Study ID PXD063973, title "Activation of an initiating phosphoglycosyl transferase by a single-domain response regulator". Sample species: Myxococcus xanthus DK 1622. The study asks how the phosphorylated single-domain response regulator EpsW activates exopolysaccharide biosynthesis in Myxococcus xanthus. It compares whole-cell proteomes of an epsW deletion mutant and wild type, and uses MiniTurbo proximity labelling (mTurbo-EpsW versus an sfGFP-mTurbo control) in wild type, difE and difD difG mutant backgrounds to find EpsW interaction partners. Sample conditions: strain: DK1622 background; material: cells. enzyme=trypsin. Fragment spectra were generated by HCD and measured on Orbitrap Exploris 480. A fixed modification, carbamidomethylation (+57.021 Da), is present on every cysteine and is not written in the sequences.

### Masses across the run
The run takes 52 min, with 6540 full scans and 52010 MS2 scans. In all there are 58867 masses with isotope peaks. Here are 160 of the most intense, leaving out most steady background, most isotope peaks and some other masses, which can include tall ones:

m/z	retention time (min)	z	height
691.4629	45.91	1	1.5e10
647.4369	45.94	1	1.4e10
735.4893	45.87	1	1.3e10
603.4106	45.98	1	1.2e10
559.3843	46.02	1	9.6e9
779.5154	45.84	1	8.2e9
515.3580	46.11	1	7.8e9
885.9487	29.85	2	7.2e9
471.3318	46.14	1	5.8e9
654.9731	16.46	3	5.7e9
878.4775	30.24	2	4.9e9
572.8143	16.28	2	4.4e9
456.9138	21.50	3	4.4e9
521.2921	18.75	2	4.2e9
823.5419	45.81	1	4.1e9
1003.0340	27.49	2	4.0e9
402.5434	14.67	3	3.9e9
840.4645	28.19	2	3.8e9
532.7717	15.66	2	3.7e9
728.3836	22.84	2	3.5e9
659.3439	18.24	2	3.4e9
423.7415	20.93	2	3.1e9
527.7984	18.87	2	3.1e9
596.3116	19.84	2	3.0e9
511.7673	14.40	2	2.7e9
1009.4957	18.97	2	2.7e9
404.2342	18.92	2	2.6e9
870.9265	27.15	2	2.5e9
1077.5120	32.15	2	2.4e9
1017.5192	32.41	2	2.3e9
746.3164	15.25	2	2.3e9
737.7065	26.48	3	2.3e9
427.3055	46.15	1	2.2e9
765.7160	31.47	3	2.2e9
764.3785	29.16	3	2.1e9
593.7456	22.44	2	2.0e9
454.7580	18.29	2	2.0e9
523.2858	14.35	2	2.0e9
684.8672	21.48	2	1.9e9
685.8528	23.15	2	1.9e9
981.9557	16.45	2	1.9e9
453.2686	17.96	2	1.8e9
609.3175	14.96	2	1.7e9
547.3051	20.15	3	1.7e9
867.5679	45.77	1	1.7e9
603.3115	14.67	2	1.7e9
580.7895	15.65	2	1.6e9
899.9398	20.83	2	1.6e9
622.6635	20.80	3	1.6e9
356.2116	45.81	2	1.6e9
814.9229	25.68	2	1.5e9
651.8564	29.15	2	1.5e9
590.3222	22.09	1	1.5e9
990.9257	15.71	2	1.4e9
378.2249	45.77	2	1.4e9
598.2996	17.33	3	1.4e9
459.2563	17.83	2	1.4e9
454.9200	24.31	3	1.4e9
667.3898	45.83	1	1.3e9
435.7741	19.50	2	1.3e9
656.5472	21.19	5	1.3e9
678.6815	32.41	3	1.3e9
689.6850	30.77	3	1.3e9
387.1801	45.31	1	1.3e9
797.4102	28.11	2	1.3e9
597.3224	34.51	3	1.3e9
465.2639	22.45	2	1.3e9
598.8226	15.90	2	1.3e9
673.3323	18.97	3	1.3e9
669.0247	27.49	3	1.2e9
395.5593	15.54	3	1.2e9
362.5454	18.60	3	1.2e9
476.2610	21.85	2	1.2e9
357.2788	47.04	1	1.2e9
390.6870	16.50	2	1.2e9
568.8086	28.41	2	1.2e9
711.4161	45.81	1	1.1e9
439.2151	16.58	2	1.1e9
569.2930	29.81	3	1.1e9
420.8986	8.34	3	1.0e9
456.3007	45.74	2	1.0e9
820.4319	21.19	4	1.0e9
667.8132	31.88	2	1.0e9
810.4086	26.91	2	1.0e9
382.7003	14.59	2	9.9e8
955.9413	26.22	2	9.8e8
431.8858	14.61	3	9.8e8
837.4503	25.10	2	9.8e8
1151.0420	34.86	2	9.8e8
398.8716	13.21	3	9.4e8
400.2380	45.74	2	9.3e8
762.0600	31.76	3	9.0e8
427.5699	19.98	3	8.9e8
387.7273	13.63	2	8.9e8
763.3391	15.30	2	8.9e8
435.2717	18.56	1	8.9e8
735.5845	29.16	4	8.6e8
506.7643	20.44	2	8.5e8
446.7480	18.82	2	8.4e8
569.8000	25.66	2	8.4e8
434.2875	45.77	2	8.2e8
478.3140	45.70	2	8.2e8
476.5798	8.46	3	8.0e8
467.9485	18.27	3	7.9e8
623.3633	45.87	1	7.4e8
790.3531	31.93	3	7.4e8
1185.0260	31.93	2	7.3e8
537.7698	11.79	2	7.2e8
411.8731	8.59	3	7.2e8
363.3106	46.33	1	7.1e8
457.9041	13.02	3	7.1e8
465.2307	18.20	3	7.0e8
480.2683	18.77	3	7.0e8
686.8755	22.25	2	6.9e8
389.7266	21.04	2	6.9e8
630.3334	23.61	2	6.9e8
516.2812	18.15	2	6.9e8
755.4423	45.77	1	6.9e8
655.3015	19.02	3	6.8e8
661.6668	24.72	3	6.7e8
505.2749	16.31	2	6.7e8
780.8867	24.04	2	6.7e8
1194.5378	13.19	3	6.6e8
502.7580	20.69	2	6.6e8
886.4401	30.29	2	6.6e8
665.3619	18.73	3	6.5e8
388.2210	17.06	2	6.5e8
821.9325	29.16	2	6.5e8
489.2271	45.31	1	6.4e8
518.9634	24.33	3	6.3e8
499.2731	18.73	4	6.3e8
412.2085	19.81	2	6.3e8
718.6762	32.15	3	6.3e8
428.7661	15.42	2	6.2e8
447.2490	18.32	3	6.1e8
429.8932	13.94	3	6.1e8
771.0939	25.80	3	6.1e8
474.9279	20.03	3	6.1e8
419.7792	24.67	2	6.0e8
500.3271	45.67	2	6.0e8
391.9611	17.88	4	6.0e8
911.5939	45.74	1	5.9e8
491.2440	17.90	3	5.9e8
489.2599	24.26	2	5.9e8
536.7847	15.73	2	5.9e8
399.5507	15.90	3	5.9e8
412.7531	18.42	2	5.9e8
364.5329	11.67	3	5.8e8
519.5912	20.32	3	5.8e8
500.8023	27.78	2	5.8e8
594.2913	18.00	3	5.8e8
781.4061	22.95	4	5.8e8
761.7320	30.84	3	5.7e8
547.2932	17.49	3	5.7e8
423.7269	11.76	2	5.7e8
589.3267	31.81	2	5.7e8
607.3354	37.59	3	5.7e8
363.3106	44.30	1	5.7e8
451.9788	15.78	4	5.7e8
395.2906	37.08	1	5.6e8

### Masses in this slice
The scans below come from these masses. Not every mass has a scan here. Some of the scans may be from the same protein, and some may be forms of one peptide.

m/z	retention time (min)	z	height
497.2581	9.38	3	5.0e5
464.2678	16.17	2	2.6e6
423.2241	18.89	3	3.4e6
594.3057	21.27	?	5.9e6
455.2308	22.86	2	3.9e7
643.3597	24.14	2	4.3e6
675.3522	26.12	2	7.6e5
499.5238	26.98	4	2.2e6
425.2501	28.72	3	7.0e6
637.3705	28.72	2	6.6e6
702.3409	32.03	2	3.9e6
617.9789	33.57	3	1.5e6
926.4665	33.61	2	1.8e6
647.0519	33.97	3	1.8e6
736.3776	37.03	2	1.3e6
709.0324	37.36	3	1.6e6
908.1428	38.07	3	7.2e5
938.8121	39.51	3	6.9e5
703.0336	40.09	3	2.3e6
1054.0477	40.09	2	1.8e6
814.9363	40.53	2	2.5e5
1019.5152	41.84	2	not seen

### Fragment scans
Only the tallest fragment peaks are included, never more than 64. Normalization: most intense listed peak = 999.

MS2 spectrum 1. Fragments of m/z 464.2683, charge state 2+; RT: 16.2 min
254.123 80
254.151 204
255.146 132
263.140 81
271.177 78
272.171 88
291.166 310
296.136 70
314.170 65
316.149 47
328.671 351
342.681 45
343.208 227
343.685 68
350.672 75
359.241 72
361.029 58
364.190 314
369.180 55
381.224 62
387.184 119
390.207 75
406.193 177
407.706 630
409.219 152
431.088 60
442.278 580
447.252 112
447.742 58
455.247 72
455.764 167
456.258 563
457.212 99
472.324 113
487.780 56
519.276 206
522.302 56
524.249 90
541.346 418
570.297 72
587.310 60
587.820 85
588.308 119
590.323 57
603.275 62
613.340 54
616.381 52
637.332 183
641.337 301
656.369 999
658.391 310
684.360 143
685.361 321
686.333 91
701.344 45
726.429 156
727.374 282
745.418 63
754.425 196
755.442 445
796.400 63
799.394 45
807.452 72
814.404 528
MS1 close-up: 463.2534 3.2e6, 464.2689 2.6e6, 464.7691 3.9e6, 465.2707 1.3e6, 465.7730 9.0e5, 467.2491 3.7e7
Putative IDs:
- ATVDVVAPR - 99%
Protein: thymidine phosphorylase (pdp, Q1D0H5)
Peak assignments: 272.17 y2, 343.21 y3, 442.28 y4, 541.35 y5, 271.18 y5(2+), 755.44 y7, 387.18 b4, 656.37 b7, 255.15 y2-NH3, 254.15 b3-H2O, 369.18 b4-H2O, 314.17 int. VDV, 316.15 int. TVD

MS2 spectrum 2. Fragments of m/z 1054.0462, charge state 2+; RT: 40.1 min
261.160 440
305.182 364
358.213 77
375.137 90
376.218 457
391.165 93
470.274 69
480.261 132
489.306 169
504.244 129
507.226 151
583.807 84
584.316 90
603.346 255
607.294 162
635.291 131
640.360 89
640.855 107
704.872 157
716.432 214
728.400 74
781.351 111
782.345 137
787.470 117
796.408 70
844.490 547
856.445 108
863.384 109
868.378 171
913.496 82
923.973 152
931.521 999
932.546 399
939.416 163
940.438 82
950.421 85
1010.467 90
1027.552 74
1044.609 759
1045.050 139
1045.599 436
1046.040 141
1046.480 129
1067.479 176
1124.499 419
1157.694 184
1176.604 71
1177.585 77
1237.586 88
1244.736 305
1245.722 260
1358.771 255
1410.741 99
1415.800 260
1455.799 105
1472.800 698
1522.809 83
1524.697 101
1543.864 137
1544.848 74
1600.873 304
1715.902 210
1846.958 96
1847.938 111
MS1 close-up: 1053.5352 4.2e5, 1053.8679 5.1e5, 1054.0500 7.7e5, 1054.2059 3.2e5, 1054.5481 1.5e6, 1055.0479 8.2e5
Putative IDs:
- FLMDGAGGNSLLSGALNLATGK - 99%
Protein: Uncharacterized protein (MXAN_4552, Q1D3Q3)
Peak assignments: 305.18 y3, 376.22 y4, 489.31 y5, 603.35 y6, 716.43 y7, 787.47 y8, 844.49 y9, 931.52 y10, 1044.61 y11, 1157.69 y12, 1244.74 y13, 1358.77 y14, 1415.80 y15, 1472.80 y16, 1543.86 y17, 1600.87 y18, 1715.90 y19, 1846.96 y20, 923.97 y20(2+), 261.16 b2, 507.23 b4, 635.29 b6, 863.38 b9, 950.42 b10, 358.21 y4-H2O, 913.50 y10-H2O, 1455.80 y16-NH3, 728.40 y16-NH3(2+), 1046.48 b11-NH3, 607.29 a6, 1045.05 p-H2O(2+), 375.14 int. MDGA
Apparently also in the isolation window: DAGLKLEEPVNLELLGETLGGAASGEDTGFR (3+, m/z 1053.53): 480.26 y4, 781.35 y7, 856.45 b8, 868.38 y8, 939.42 y9, 1067.48 y11, 1124.50 y12, 1237.59 y13, 1524.70 y16

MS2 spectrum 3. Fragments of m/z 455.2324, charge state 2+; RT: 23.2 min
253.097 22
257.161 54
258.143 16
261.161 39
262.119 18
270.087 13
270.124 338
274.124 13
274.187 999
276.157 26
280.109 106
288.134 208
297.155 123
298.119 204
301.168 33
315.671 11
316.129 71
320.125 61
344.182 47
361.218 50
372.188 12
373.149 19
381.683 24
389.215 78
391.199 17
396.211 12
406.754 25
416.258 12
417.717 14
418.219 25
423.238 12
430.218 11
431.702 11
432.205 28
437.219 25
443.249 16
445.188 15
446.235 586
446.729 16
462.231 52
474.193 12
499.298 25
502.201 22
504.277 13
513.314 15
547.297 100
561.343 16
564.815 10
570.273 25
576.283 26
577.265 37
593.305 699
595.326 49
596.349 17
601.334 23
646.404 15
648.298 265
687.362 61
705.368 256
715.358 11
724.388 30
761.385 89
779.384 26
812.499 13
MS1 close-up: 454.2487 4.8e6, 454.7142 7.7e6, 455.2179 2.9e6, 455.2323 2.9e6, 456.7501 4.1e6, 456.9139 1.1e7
Putative IDs:
- GFGTWSVR - 80%
- FLADWEK with an M+1 precursor - 15%
The fragments do not clearly separate these candidates.
Protein: DNA-binding protein HU (hup, Q1DCD2), if the peptide is right
Peak assignments under the best match: 274.19 y2, 361.22 y3, 547.30 y4, 705.37 y6, 262.12 b3, 257.16 y2-NH3, 315.67 y5-H2O(2+), 687.36 y6-H2O, 344.18 y6-H2O(2+), 417.72 y7-H2O(2+), 270.12 int. TW-H2O, 288.13 int. TW

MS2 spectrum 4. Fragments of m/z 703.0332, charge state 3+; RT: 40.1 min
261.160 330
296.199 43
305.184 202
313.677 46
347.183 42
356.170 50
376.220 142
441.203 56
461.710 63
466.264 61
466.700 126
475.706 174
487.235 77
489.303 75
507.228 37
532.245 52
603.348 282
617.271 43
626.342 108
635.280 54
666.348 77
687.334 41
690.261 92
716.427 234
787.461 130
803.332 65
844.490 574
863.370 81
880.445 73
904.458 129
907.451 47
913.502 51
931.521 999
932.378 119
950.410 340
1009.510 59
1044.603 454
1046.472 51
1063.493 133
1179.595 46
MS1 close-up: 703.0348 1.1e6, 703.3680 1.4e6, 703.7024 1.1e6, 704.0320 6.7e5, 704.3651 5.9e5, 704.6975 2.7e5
The same neutral mass as scan 2, at another charge and at about the same time. Recurring here: scan 2's y4, y5, y6, y7, y8, y9, y10 and y11.
Putative IDs:
- FLMDGAGGNSLLSGALNLATGK - 99%
Protein: Uncharacterized protein (MXAN_4552, Q1D3Q3)
Peak assignments: 305.18 y3, 376.22 y4, 489.30 y5, 603.35 y6, 716.43 y7, 787.46 y8, 844.49 y9, 931.52 y10, 466.26 y10(2+), 1044.60 y11, 261.16 b2, 507.23 b4, 635.28 b6, 863.37 b9, 950.41 b10, 1063.49 b11, 913.50 y10-H2O, 617.27 b6-H2O, 932.38 b10-H2O, 1046.47 b11-NH3

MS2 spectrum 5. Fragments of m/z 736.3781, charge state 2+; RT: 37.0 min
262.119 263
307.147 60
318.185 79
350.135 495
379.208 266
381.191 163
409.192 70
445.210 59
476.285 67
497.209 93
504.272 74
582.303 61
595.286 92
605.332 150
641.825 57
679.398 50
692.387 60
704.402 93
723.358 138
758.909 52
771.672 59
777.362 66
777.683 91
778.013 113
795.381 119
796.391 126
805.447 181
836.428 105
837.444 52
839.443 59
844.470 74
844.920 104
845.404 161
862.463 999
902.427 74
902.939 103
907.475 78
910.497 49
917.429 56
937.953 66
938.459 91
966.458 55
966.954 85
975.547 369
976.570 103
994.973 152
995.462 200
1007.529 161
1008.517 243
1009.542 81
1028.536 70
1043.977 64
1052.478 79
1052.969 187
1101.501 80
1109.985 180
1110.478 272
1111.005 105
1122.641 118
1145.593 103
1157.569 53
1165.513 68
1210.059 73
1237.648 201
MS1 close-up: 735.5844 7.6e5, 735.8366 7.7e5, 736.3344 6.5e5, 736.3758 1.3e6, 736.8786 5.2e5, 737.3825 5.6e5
Putative IDs:
- SFDFLGTVETLSR - 99%
Protein: Polyketide synthase type I (MXAN_3462, Q1D6R4)
Peak assignments: 476.29 y4, 605.33 y5, 704.40 y6, 805.45 y7, 862.46 y8, 975.55 y9, 1122.64 y10, 1237.65 y11, 350.14 b3, 497.21 b4, 844.47 y8-H2O, 318.19 int. FLG
Apparently also in the isolation window: GFGFIAQDDGGADVFCHHTAIQTDGFR (4+, m/z 735.58): 262.12 b3, 379.21 y3, 409.19 b4, 595.29 y5, 836.43 y7, 1008.52 y9

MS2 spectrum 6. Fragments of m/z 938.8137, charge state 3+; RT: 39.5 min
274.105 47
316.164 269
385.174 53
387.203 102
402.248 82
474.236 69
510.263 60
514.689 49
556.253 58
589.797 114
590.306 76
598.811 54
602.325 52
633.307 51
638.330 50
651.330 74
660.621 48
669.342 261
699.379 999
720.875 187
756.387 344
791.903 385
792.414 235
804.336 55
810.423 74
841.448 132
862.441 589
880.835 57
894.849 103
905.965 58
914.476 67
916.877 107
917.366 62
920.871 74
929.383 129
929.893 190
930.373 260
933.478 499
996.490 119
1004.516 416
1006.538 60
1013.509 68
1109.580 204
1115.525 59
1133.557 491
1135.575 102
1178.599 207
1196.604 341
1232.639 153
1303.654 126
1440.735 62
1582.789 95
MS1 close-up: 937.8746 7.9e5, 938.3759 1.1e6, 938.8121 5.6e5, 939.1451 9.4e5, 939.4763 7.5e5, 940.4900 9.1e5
Putative IDs:
- IPEESLPTELSPFAAVEAAYPAELNR - 98%
Protein: ATP-dependent metalloprotease, FtsH family (MXAN_2898, Q1D8B4)
Peak assignments: 402.25 y3, 602.33 y5, 699.38 y6, 862.44 y7, 933.48 y8, 1004.52 y9, 1133.56 y10, 1232.64 y11, 1303.65 y12, 556.25 b5, 669.34 b6, 996.49 b9, 1109.58 b10, 1196.60 b11, 1440.74 b13, 1582.79 b15, 651.33 b6-H2O, 1178.60 b11-H2O, 316.16 int. PFA, 387.20 int. PFAA

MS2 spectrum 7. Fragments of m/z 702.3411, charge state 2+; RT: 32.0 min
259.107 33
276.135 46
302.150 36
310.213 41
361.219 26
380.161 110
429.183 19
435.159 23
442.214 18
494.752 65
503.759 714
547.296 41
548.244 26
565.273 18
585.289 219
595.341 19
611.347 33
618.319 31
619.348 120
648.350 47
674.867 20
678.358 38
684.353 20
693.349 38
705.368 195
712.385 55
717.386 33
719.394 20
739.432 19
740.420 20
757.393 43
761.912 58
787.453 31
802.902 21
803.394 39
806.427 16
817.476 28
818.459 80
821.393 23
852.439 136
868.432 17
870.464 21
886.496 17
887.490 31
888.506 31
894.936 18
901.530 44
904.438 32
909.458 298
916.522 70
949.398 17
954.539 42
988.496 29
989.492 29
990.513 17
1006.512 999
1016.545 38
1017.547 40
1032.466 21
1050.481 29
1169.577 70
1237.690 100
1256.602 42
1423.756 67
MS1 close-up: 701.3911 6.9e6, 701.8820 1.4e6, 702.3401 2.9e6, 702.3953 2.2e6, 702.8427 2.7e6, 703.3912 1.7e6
Putative IDs:
- FSYPGFGTWSVR - 99%
Protein: DNA-binding protein HU (hup, Q1DCD2)
Peak assignments: 361.22 y3, 547.30 y4, 648.35 y5, 705.37 y6, 852.44 y7, 909.46 y8, 1006.51 y9, 503.76 y9(2+), 1169.58 y10, 585.29 y10(2+), 1256.60 y11, 988.50 y9-H2O, 989.49 y9-NH3, 494.75 y9-H2O(2+), 380.16 b3-H2O, 302.15 int. PGF
Apparently also in the isolation window: FQPVLVGEPSVHDTISILR (3+, m/z 703.06): 276.14 b2, 817.48 y7, 954.54 y8, 1237.69 y11, 1423.76 y13

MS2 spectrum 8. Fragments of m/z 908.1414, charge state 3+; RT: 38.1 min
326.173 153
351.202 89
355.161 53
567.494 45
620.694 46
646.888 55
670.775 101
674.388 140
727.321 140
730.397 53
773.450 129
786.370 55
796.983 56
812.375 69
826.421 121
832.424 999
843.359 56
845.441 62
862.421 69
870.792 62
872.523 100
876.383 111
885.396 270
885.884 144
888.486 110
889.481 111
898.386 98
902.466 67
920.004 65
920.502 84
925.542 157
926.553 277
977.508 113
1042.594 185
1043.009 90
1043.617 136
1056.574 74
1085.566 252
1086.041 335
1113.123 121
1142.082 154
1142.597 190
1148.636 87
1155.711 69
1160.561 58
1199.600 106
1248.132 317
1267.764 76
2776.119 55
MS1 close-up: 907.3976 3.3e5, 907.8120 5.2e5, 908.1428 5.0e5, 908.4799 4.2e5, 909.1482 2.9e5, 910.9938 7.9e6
Putative IDs:
- LLPDISEDMDATQHLGLVVGSALAQK with an M+1 precursor - 90%
Protein: Polyketide synthase type I (MXAN_3462, Q1D6R4)
Peak assignments: 674.39 y7, 773.45 y8, 872.52 y9, 1155.71 y12, 646.89 y13(2+), 920.00 y18(2+), 977.51 y19(2+), 1142.08 y22(2+), 1199.60 y23(2+), 1248.13 y24(2+), 832.42 y24(3+), 920.50 y18(2+) 13C

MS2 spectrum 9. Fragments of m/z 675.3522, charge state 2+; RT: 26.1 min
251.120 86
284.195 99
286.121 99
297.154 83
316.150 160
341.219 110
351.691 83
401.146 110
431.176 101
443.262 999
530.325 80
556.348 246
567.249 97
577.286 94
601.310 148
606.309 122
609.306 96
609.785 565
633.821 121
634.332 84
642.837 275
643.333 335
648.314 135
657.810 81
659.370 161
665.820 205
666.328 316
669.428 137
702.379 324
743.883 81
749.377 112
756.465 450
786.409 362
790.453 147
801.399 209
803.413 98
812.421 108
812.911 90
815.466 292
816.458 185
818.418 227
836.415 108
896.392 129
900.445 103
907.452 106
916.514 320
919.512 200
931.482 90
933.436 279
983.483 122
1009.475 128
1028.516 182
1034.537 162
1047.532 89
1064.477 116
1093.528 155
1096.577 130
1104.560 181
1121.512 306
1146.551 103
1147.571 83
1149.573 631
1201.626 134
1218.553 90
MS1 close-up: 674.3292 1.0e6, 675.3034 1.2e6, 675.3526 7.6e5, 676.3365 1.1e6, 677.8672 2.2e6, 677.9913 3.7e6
Putative IDs:
- SIDDYSLLPQAK - 99%
Protein: thymidine phosphorylase (pdp, Q1D0H5)
Peak assignments: 443.26 y4, 556.35 y5, 669.43 y6, 756.47 y7, 919.51 y8, 1034.54 y9, 1149.57 y10, 316.15 b3, 431.18 b4, 907.45 b8, 297.15 int. PQA

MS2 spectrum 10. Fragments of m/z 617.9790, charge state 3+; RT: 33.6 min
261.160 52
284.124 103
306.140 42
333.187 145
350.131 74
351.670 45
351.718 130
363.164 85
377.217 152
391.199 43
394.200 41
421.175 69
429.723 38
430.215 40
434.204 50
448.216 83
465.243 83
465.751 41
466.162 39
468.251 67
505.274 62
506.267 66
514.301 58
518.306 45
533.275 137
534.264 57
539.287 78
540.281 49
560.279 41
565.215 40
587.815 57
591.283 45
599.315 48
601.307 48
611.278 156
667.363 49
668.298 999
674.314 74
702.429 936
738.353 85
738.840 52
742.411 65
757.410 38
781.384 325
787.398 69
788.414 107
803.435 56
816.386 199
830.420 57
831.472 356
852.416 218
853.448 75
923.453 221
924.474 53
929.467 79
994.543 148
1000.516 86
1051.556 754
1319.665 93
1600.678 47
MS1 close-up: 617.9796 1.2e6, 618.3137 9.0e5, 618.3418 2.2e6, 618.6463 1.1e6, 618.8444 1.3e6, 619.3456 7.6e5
Putative IDs:
- AAYGAVPDALAALGYDSAR - 99%
Protein: Branched chain amino acid ABC transporter, periplasmic amino acid-binding protein (MXAN_6665, Q1CXU1)
Peak assignments: 333.19 y3, 448.22 y4, 611.28 y5, 668.30 y6, 781.38 y7, 391.20 y7(2+), 852.42 y8, 923.45 y9, 1319.67 y13, 306.14 b3, 363.16 b4, 434.20 b5, 533.28 b6, 816.39 b9, 929.47 b10, 1000.52 b11, 505.27 a6, 284.12 int. PDA

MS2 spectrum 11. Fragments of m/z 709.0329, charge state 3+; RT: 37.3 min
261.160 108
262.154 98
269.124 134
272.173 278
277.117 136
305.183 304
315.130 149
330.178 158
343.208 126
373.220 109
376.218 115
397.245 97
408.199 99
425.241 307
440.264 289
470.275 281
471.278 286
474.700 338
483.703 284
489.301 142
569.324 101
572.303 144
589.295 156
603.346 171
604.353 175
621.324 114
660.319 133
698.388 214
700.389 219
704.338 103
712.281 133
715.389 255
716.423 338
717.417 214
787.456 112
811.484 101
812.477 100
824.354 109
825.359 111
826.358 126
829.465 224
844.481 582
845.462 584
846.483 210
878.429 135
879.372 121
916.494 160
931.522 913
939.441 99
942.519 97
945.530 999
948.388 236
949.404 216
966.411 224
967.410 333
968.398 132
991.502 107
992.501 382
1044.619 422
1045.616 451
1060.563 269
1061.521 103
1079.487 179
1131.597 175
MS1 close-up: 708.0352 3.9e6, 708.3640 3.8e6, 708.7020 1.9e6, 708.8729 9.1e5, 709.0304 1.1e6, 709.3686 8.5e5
Putative IDs:
- FLM[Oxidation]DGAGGNSLLSGALNLATGK with an M+2 precursor - 99%
Protein: Uncharacterized protein (MXAN_4552, Q1D3Q3)
Peak assignments: 305.18 y3, 376.22 y4, 489.30 y5, 603.35 y6, 716.42 y7, 787.46 y8, 844.48 y9, 931.52 y10, 1044.62 y11, 261.16 b2, 408.20 b3, 879.37 b9, 966.41 b10, 1079.49 b11, 948.39 b10-H2O, 604.35 y6 13C, 967.41 b10 13C, 1045.62 y11 13C

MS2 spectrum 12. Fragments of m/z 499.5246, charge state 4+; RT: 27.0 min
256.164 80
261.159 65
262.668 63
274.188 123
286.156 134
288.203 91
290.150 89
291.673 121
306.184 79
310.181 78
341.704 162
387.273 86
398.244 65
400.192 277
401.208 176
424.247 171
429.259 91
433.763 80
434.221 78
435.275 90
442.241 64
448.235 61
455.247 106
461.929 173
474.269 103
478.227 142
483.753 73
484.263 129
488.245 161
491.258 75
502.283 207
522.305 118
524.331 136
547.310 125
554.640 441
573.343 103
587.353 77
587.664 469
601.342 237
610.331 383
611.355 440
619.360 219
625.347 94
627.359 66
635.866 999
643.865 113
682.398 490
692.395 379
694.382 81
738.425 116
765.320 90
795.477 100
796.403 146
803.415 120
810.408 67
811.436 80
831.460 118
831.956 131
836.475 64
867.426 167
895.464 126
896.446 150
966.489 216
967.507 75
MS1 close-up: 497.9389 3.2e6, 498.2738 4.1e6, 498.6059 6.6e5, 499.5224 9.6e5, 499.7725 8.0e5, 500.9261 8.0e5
Putative IDs:
- AYVGGRPELADALASHLVR - 99%
Protein: Polyketide synthase type I (MXAN_3462, Q1D6R4)
Peak assignments: 274.19 y2, 387.27 y3, 524.33 y4, 262.67 y4(2+), 611.36 y5, 306.18 y5(2+), 682.40 y6, 341.70 y6(2+), 795.48 y7, 398.24 y7(2+), 433.76 y8(2+), 831.46 y16(2+), 554.64 y16(3+), 587.66 y17(3+), 796.40 b16-NH3(2+), 256.16 int. ALA, 831.96 y16(2+) 13C

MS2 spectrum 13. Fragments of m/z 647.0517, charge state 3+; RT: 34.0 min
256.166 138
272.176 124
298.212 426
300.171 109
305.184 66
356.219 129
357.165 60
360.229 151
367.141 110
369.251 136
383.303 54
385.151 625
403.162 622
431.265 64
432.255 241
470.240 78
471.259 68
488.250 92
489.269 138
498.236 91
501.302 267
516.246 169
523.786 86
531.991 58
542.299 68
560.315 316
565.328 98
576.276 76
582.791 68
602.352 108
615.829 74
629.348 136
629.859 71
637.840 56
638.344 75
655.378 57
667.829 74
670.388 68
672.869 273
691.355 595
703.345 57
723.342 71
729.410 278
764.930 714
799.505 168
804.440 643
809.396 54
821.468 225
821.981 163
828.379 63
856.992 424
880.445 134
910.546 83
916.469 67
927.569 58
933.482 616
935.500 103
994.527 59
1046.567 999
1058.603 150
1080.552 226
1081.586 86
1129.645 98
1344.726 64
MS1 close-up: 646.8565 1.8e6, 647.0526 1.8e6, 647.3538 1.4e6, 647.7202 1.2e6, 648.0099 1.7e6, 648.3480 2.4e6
Putative IDs:
- LLAIALSQAMQGLKPVASK - 99%
Protein: Polyketide synthase type I (MXAN_3462, Q1D6R4)
Peak assignments: 305.18 y3, 501.30 y5, 799.51 y8, 927.57 y9, 1058.60 y10, 1129.65 y11, 565.33 y11(2+), 629.35 y12(2+), 1344.73 y13, 672.87 y13(2+), 729.41 y14(2+), 764.93 y15(2+), 821.47 y16(2+), 856.99 y17(2+), 298.21 b3, 910.55 y9-NH3, 256.17 int. AIA, 369.25 int. LAIA

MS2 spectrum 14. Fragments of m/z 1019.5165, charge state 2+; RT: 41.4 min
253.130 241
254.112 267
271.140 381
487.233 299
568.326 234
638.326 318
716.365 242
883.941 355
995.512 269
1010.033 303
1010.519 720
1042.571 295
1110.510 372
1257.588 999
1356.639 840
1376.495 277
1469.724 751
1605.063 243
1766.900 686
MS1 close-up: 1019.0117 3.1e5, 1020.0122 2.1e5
Putative IDs:
- QAAPSIIVFDELDSFASAR with an M+1 precursor - 90%
Protein: ATP-dependent metalloprotease, FtsH family (MXAN_2898, Q1D8B4)
Peak assignments: 638.33 y6, 1110.51 y10, 1257.59 y11, 1356.64 y12, 1469.72 y13, 1766.90 y16, 883.94 y16(2+), 271.14 b3, 1042.57 b10, 253.13 b3-H2O, 254.11 b3-NH3, 1010.52 p-NH3(2+)

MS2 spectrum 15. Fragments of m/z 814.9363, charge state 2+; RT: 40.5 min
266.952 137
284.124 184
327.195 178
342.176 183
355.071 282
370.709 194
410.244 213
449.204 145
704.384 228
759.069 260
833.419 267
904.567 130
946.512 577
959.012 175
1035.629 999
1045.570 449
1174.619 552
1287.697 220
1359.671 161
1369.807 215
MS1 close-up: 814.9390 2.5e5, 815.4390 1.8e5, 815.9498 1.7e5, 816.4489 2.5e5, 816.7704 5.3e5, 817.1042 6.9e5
Putative IDs:
- VGNALEVIEAVDMLR - 90%
Protein: thymidine phosphorylase (pdp, Q1D0H5)
Peak assignments: 704.38 y6, 833.42 y7, 946.51 y8, 1045.57 y9, 1174.62 y10, 1287.70 y11, 342.18 b4

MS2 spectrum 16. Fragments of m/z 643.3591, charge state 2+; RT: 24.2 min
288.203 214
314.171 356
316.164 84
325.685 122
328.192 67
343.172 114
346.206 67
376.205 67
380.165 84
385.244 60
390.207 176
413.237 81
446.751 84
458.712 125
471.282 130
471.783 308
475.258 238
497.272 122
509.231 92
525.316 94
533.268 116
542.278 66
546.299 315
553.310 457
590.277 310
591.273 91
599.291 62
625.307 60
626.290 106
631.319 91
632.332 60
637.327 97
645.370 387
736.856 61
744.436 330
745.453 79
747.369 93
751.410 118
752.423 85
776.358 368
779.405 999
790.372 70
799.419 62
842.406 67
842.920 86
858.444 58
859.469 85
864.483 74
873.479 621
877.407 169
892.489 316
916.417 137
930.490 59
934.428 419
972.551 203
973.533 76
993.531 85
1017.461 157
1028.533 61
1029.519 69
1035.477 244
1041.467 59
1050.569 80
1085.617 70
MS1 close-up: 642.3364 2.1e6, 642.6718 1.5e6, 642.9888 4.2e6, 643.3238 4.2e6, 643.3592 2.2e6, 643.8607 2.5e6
Putative IDs:
- AELVEVVAAQTR - 99%
Protein: DNA-binding protein HU (hup, Q1DCD2)
Peak assignments: 475.26 y4, 546.30 y5, 645.37 y6, 744.44 y7, 873.48 y8, 972.55 y9, 1085.62 y10, 314.17 b3, 413.24 b4, 542.28 b5, 864.48 b9-H2O, 993.53 b10-NH3, 385.24 a4
Apparently also in the isolation window: GERPLPELTGTWDEQAK (3+, m/z 642.99): 343.17 b3, 346.21 y3, 553.31 b5, 590.28 y5, 776.36 y6, 779.41 b7, 877.41 y7, 892.49 b8, 934.43 y8, 1035.48 y9

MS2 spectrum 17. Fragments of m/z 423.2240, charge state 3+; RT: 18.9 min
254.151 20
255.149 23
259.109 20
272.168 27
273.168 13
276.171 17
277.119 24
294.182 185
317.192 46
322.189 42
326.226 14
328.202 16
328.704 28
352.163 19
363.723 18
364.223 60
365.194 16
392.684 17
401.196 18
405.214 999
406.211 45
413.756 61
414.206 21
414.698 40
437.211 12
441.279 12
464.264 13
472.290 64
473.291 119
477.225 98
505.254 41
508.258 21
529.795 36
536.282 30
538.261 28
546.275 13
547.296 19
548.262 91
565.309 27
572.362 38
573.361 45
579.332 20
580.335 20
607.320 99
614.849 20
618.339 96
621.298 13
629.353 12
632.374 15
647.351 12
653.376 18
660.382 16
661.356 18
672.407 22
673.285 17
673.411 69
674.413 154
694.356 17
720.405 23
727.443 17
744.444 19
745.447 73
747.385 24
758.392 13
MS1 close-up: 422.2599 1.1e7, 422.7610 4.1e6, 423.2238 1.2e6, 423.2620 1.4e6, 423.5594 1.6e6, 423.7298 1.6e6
Putative IDs:
- VHDIAALACAAR - 90%
Protein: Polyketide synthase type I (MXAN_3462, Q1D6R4)
Peak assignments: 317.19 y3, 477.23 y4, 548.26 y5, 352.16 b3, 536.28 b5, 607.32 b6, 720.41 b7

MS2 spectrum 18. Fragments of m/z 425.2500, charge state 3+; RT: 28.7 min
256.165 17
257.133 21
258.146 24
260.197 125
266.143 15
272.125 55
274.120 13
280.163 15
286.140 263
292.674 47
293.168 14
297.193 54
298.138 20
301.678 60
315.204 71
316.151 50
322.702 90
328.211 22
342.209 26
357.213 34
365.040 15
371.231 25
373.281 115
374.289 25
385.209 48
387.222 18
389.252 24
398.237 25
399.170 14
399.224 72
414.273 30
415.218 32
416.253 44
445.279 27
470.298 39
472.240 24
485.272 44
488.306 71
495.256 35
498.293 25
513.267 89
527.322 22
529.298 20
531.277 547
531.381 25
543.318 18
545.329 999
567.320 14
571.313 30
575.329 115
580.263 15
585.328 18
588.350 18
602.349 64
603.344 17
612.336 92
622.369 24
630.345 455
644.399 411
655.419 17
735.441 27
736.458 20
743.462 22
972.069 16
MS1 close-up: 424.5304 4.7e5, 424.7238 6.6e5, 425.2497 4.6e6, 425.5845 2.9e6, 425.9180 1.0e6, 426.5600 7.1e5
Putative IDs:
- SKVTDVVGDLLK - 99%
Protein: Uncharacterized protein (MXAN_4552, Q1D3Q3)
Peak assignments: 260.20 y2, 373.28 y3, 488.31 y4, 545.33 y5, 644.40 y6, 322.70 y6(2+), 743.46 y7, 315.20 b3, 416.25 b4, 531.28 b5, 266.14 b5(2+), 630.35 b6, 470.30 y4-H2O, 527.32 y5-H2O, 297.19 b3-H2O, 398.24 b4-H2O, 399.22 b4-NH3, 513.27 b5-H2O, 612.34 b6-H2O, 385.21 b8-NH3(2+), 602.35 a6, 256.17 int. VVG, 272.13 int. VGD, 286.14 int. GDL, 298.14 int. VTD-H2O, 316.15 int. VTD, 415.22 int. VTDV

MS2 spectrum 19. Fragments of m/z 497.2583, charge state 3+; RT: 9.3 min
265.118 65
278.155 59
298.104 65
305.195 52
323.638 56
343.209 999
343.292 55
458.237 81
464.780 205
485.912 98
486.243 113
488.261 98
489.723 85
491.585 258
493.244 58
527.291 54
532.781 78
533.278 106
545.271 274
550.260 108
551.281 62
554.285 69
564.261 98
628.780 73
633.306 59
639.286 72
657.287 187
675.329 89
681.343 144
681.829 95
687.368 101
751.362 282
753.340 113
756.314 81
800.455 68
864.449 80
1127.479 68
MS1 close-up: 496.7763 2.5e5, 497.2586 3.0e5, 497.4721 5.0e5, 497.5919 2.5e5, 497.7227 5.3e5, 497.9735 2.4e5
Putative IDs:
- KIRNPQTNEMMK - 80%
Protein: DNA-binding protein HU (hup, Q1DCD2), if the peptide is right
Peak assignments: 278.16 y2, 753.34 y6, 489.72 y8(2+), 681.34 y11(2+), 305.20 b5(2+), 532.78 b9-NH3(2+), 491.59 p-NH3(3+)

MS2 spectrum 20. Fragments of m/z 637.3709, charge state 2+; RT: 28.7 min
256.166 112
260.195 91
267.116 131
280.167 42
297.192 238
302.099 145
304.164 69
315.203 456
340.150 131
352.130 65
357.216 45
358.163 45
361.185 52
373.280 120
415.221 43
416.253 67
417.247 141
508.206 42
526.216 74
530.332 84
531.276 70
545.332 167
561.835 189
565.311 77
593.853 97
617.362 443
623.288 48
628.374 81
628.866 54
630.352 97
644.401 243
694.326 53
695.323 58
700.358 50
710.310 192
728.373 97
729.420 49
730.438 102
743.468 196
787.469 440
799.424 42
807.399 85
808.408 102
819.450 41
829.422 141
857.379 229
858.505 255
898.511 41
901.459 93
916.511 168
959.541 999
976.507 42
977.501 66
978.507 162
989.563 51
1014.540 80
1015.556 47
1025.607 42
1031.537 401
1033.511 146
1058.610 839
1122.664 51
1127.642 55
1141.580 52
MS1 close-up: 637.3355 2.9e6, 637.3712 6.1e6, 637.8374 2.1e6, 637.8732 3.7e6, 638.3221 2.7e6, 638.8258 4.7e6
The same neutral mass as scan 18, in a different charge state and at about the same time. The peaks in common include that scan's b4, b5, b6, y2, y3, y5, y6 and y7.
Putative IDs:
- SKVTDVVGDLLK - 99%
Protein: Uncharacterized protein (MXAN_4552, Q1D3Q3)
Peak assignments: 260.20 y2, 373.28 y3, 545.33 y5, 644.40 y6, 743.47 y7, 858.51 y8, 959.54 y9, 1058.61 y10, 593.85 y11(2+), 315.20 b3, 416.25 b4, 531.28 b5, 630.35 b6, 729.42 b7, 901.46 b9, 1014.54 b10, 1127.64 b11, 297.19 b3-H2O, 628.37 p-H2O(2+), 628.87 p-NH3(2+), 256.17 int. VVG, 415.22 int. VTDV

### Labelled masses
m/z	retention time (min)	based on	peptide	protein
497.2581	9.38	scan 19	KIRNPQTNEMMK (uncertain)	hup, if the peptide is right
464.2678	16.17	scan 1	ATVDVVAPR	pdp
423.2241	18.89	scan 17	VHDIAALACAAR	Polyketide synthase type I (Q1D6R4)
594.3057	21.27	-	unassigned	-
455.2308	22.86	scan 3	GFGTWSVR (uncertain)	hup, if the peptide is right
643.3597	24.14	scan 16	AELVEVVAAQTR	hup
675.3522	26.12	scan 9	SIDDYSLLPQAK	pdp
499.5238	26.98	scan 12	AYVGGRPELADALASHLVR	Polyketide synthase type I (Q1D6R4)
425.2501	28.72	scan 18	SKVTDVVGDLLK	Uncharacterized protein (Q1D3Q3)
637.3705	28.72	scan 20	SKVTDVVGDLLK	Uncharacterized protein (Q1D3Q3)
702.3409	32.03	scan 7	FSYPGFGTWSVR	hup
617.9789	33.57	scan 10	AAYGAVPDALAALGYDSAR	Branched chain amino acid ABC transporter, periplasmic amino acid-binding protein (Q1CXU1)
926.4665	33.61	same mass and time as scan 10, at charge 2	AAYGAVPDALAALGYDSAR	Branched chain amino acid ABC transporter, periplasmic amino acid-binding protein (Q1CXU1)
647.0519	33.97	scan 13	LLAIALSQAMQGLKPVASK	Polyketide synthase type I (Q1D6R4)
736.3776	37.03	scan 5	SFDFLGTVETLSR	Polyketide synthase type I (Q1D6R4)
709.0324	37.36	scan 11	FLM[Oxidation]DGAGGNSLLSGALNLATGK with an M+2 precursor	Uncharacterized protein (Q1D3Q3)
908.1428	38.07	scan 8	LLPDISEDMDATQHLGLVVGSALAQK with an M+1 precursor	Polyketide synthase type I (Q1D6R4)
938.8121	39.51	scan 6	IPEESLPTELSPFAAVEAAYPAELNR	ATP-dependent metalloprotease, FtsH family (Q1D8B4)
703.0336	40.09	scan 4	FLMDGAGGNSLLSGALNLATGK	Uncharacterized protein (Q1D3Q3)
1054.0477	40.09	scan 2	FLMDGAGGNSLLSGALNLATGK	Uncharacterized protein (Q1D3Q3)
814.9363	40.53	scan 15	VGNALEVIEAVDMLR	pdp
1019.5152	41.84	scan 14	QAAPSIIVFDELDSFASAR with an M+1 precursor	ATP-dependent metalloprotease, FtsH family (Q1D8B4)

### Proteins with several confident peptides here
- Scans 1, 9 and 15: 3 peptides of thymidine phosphorylase (pdp, Q1D0H5). These scans cover residues 247-261 and 322-342 of its 434 residues.
- Scans 2, 4, 11, 18 and 20: 2 peptides of Uncharacterized protein (MXAN_4552, Q1D3Q3). These scans cover residues 71-104 of its 133 residues.
- Scans 5, 8, 12, 13 and 17: 5 peptides of Polyketide synthase type I (MXAN_3462, Q1D6R4). These scans cover residues 446-477, 628-646, 685-696 and 1045-1070 of its 2216 residues.
- Scans 6 and 14: 2 peptides of ATP-dependent metalloprotease, FtsH family (MXAN_2898, Q1D8B4). These scans cover residues 5-30 and 346-364 of its 706 residues.
- Scans 7 and 16: 2 peptides of DNA-binding protein HU (hup, Q1DCD2). These scans cover residues 4-15 and 42-53 of its 89 residues. Scans 3 and 19 may belong here too.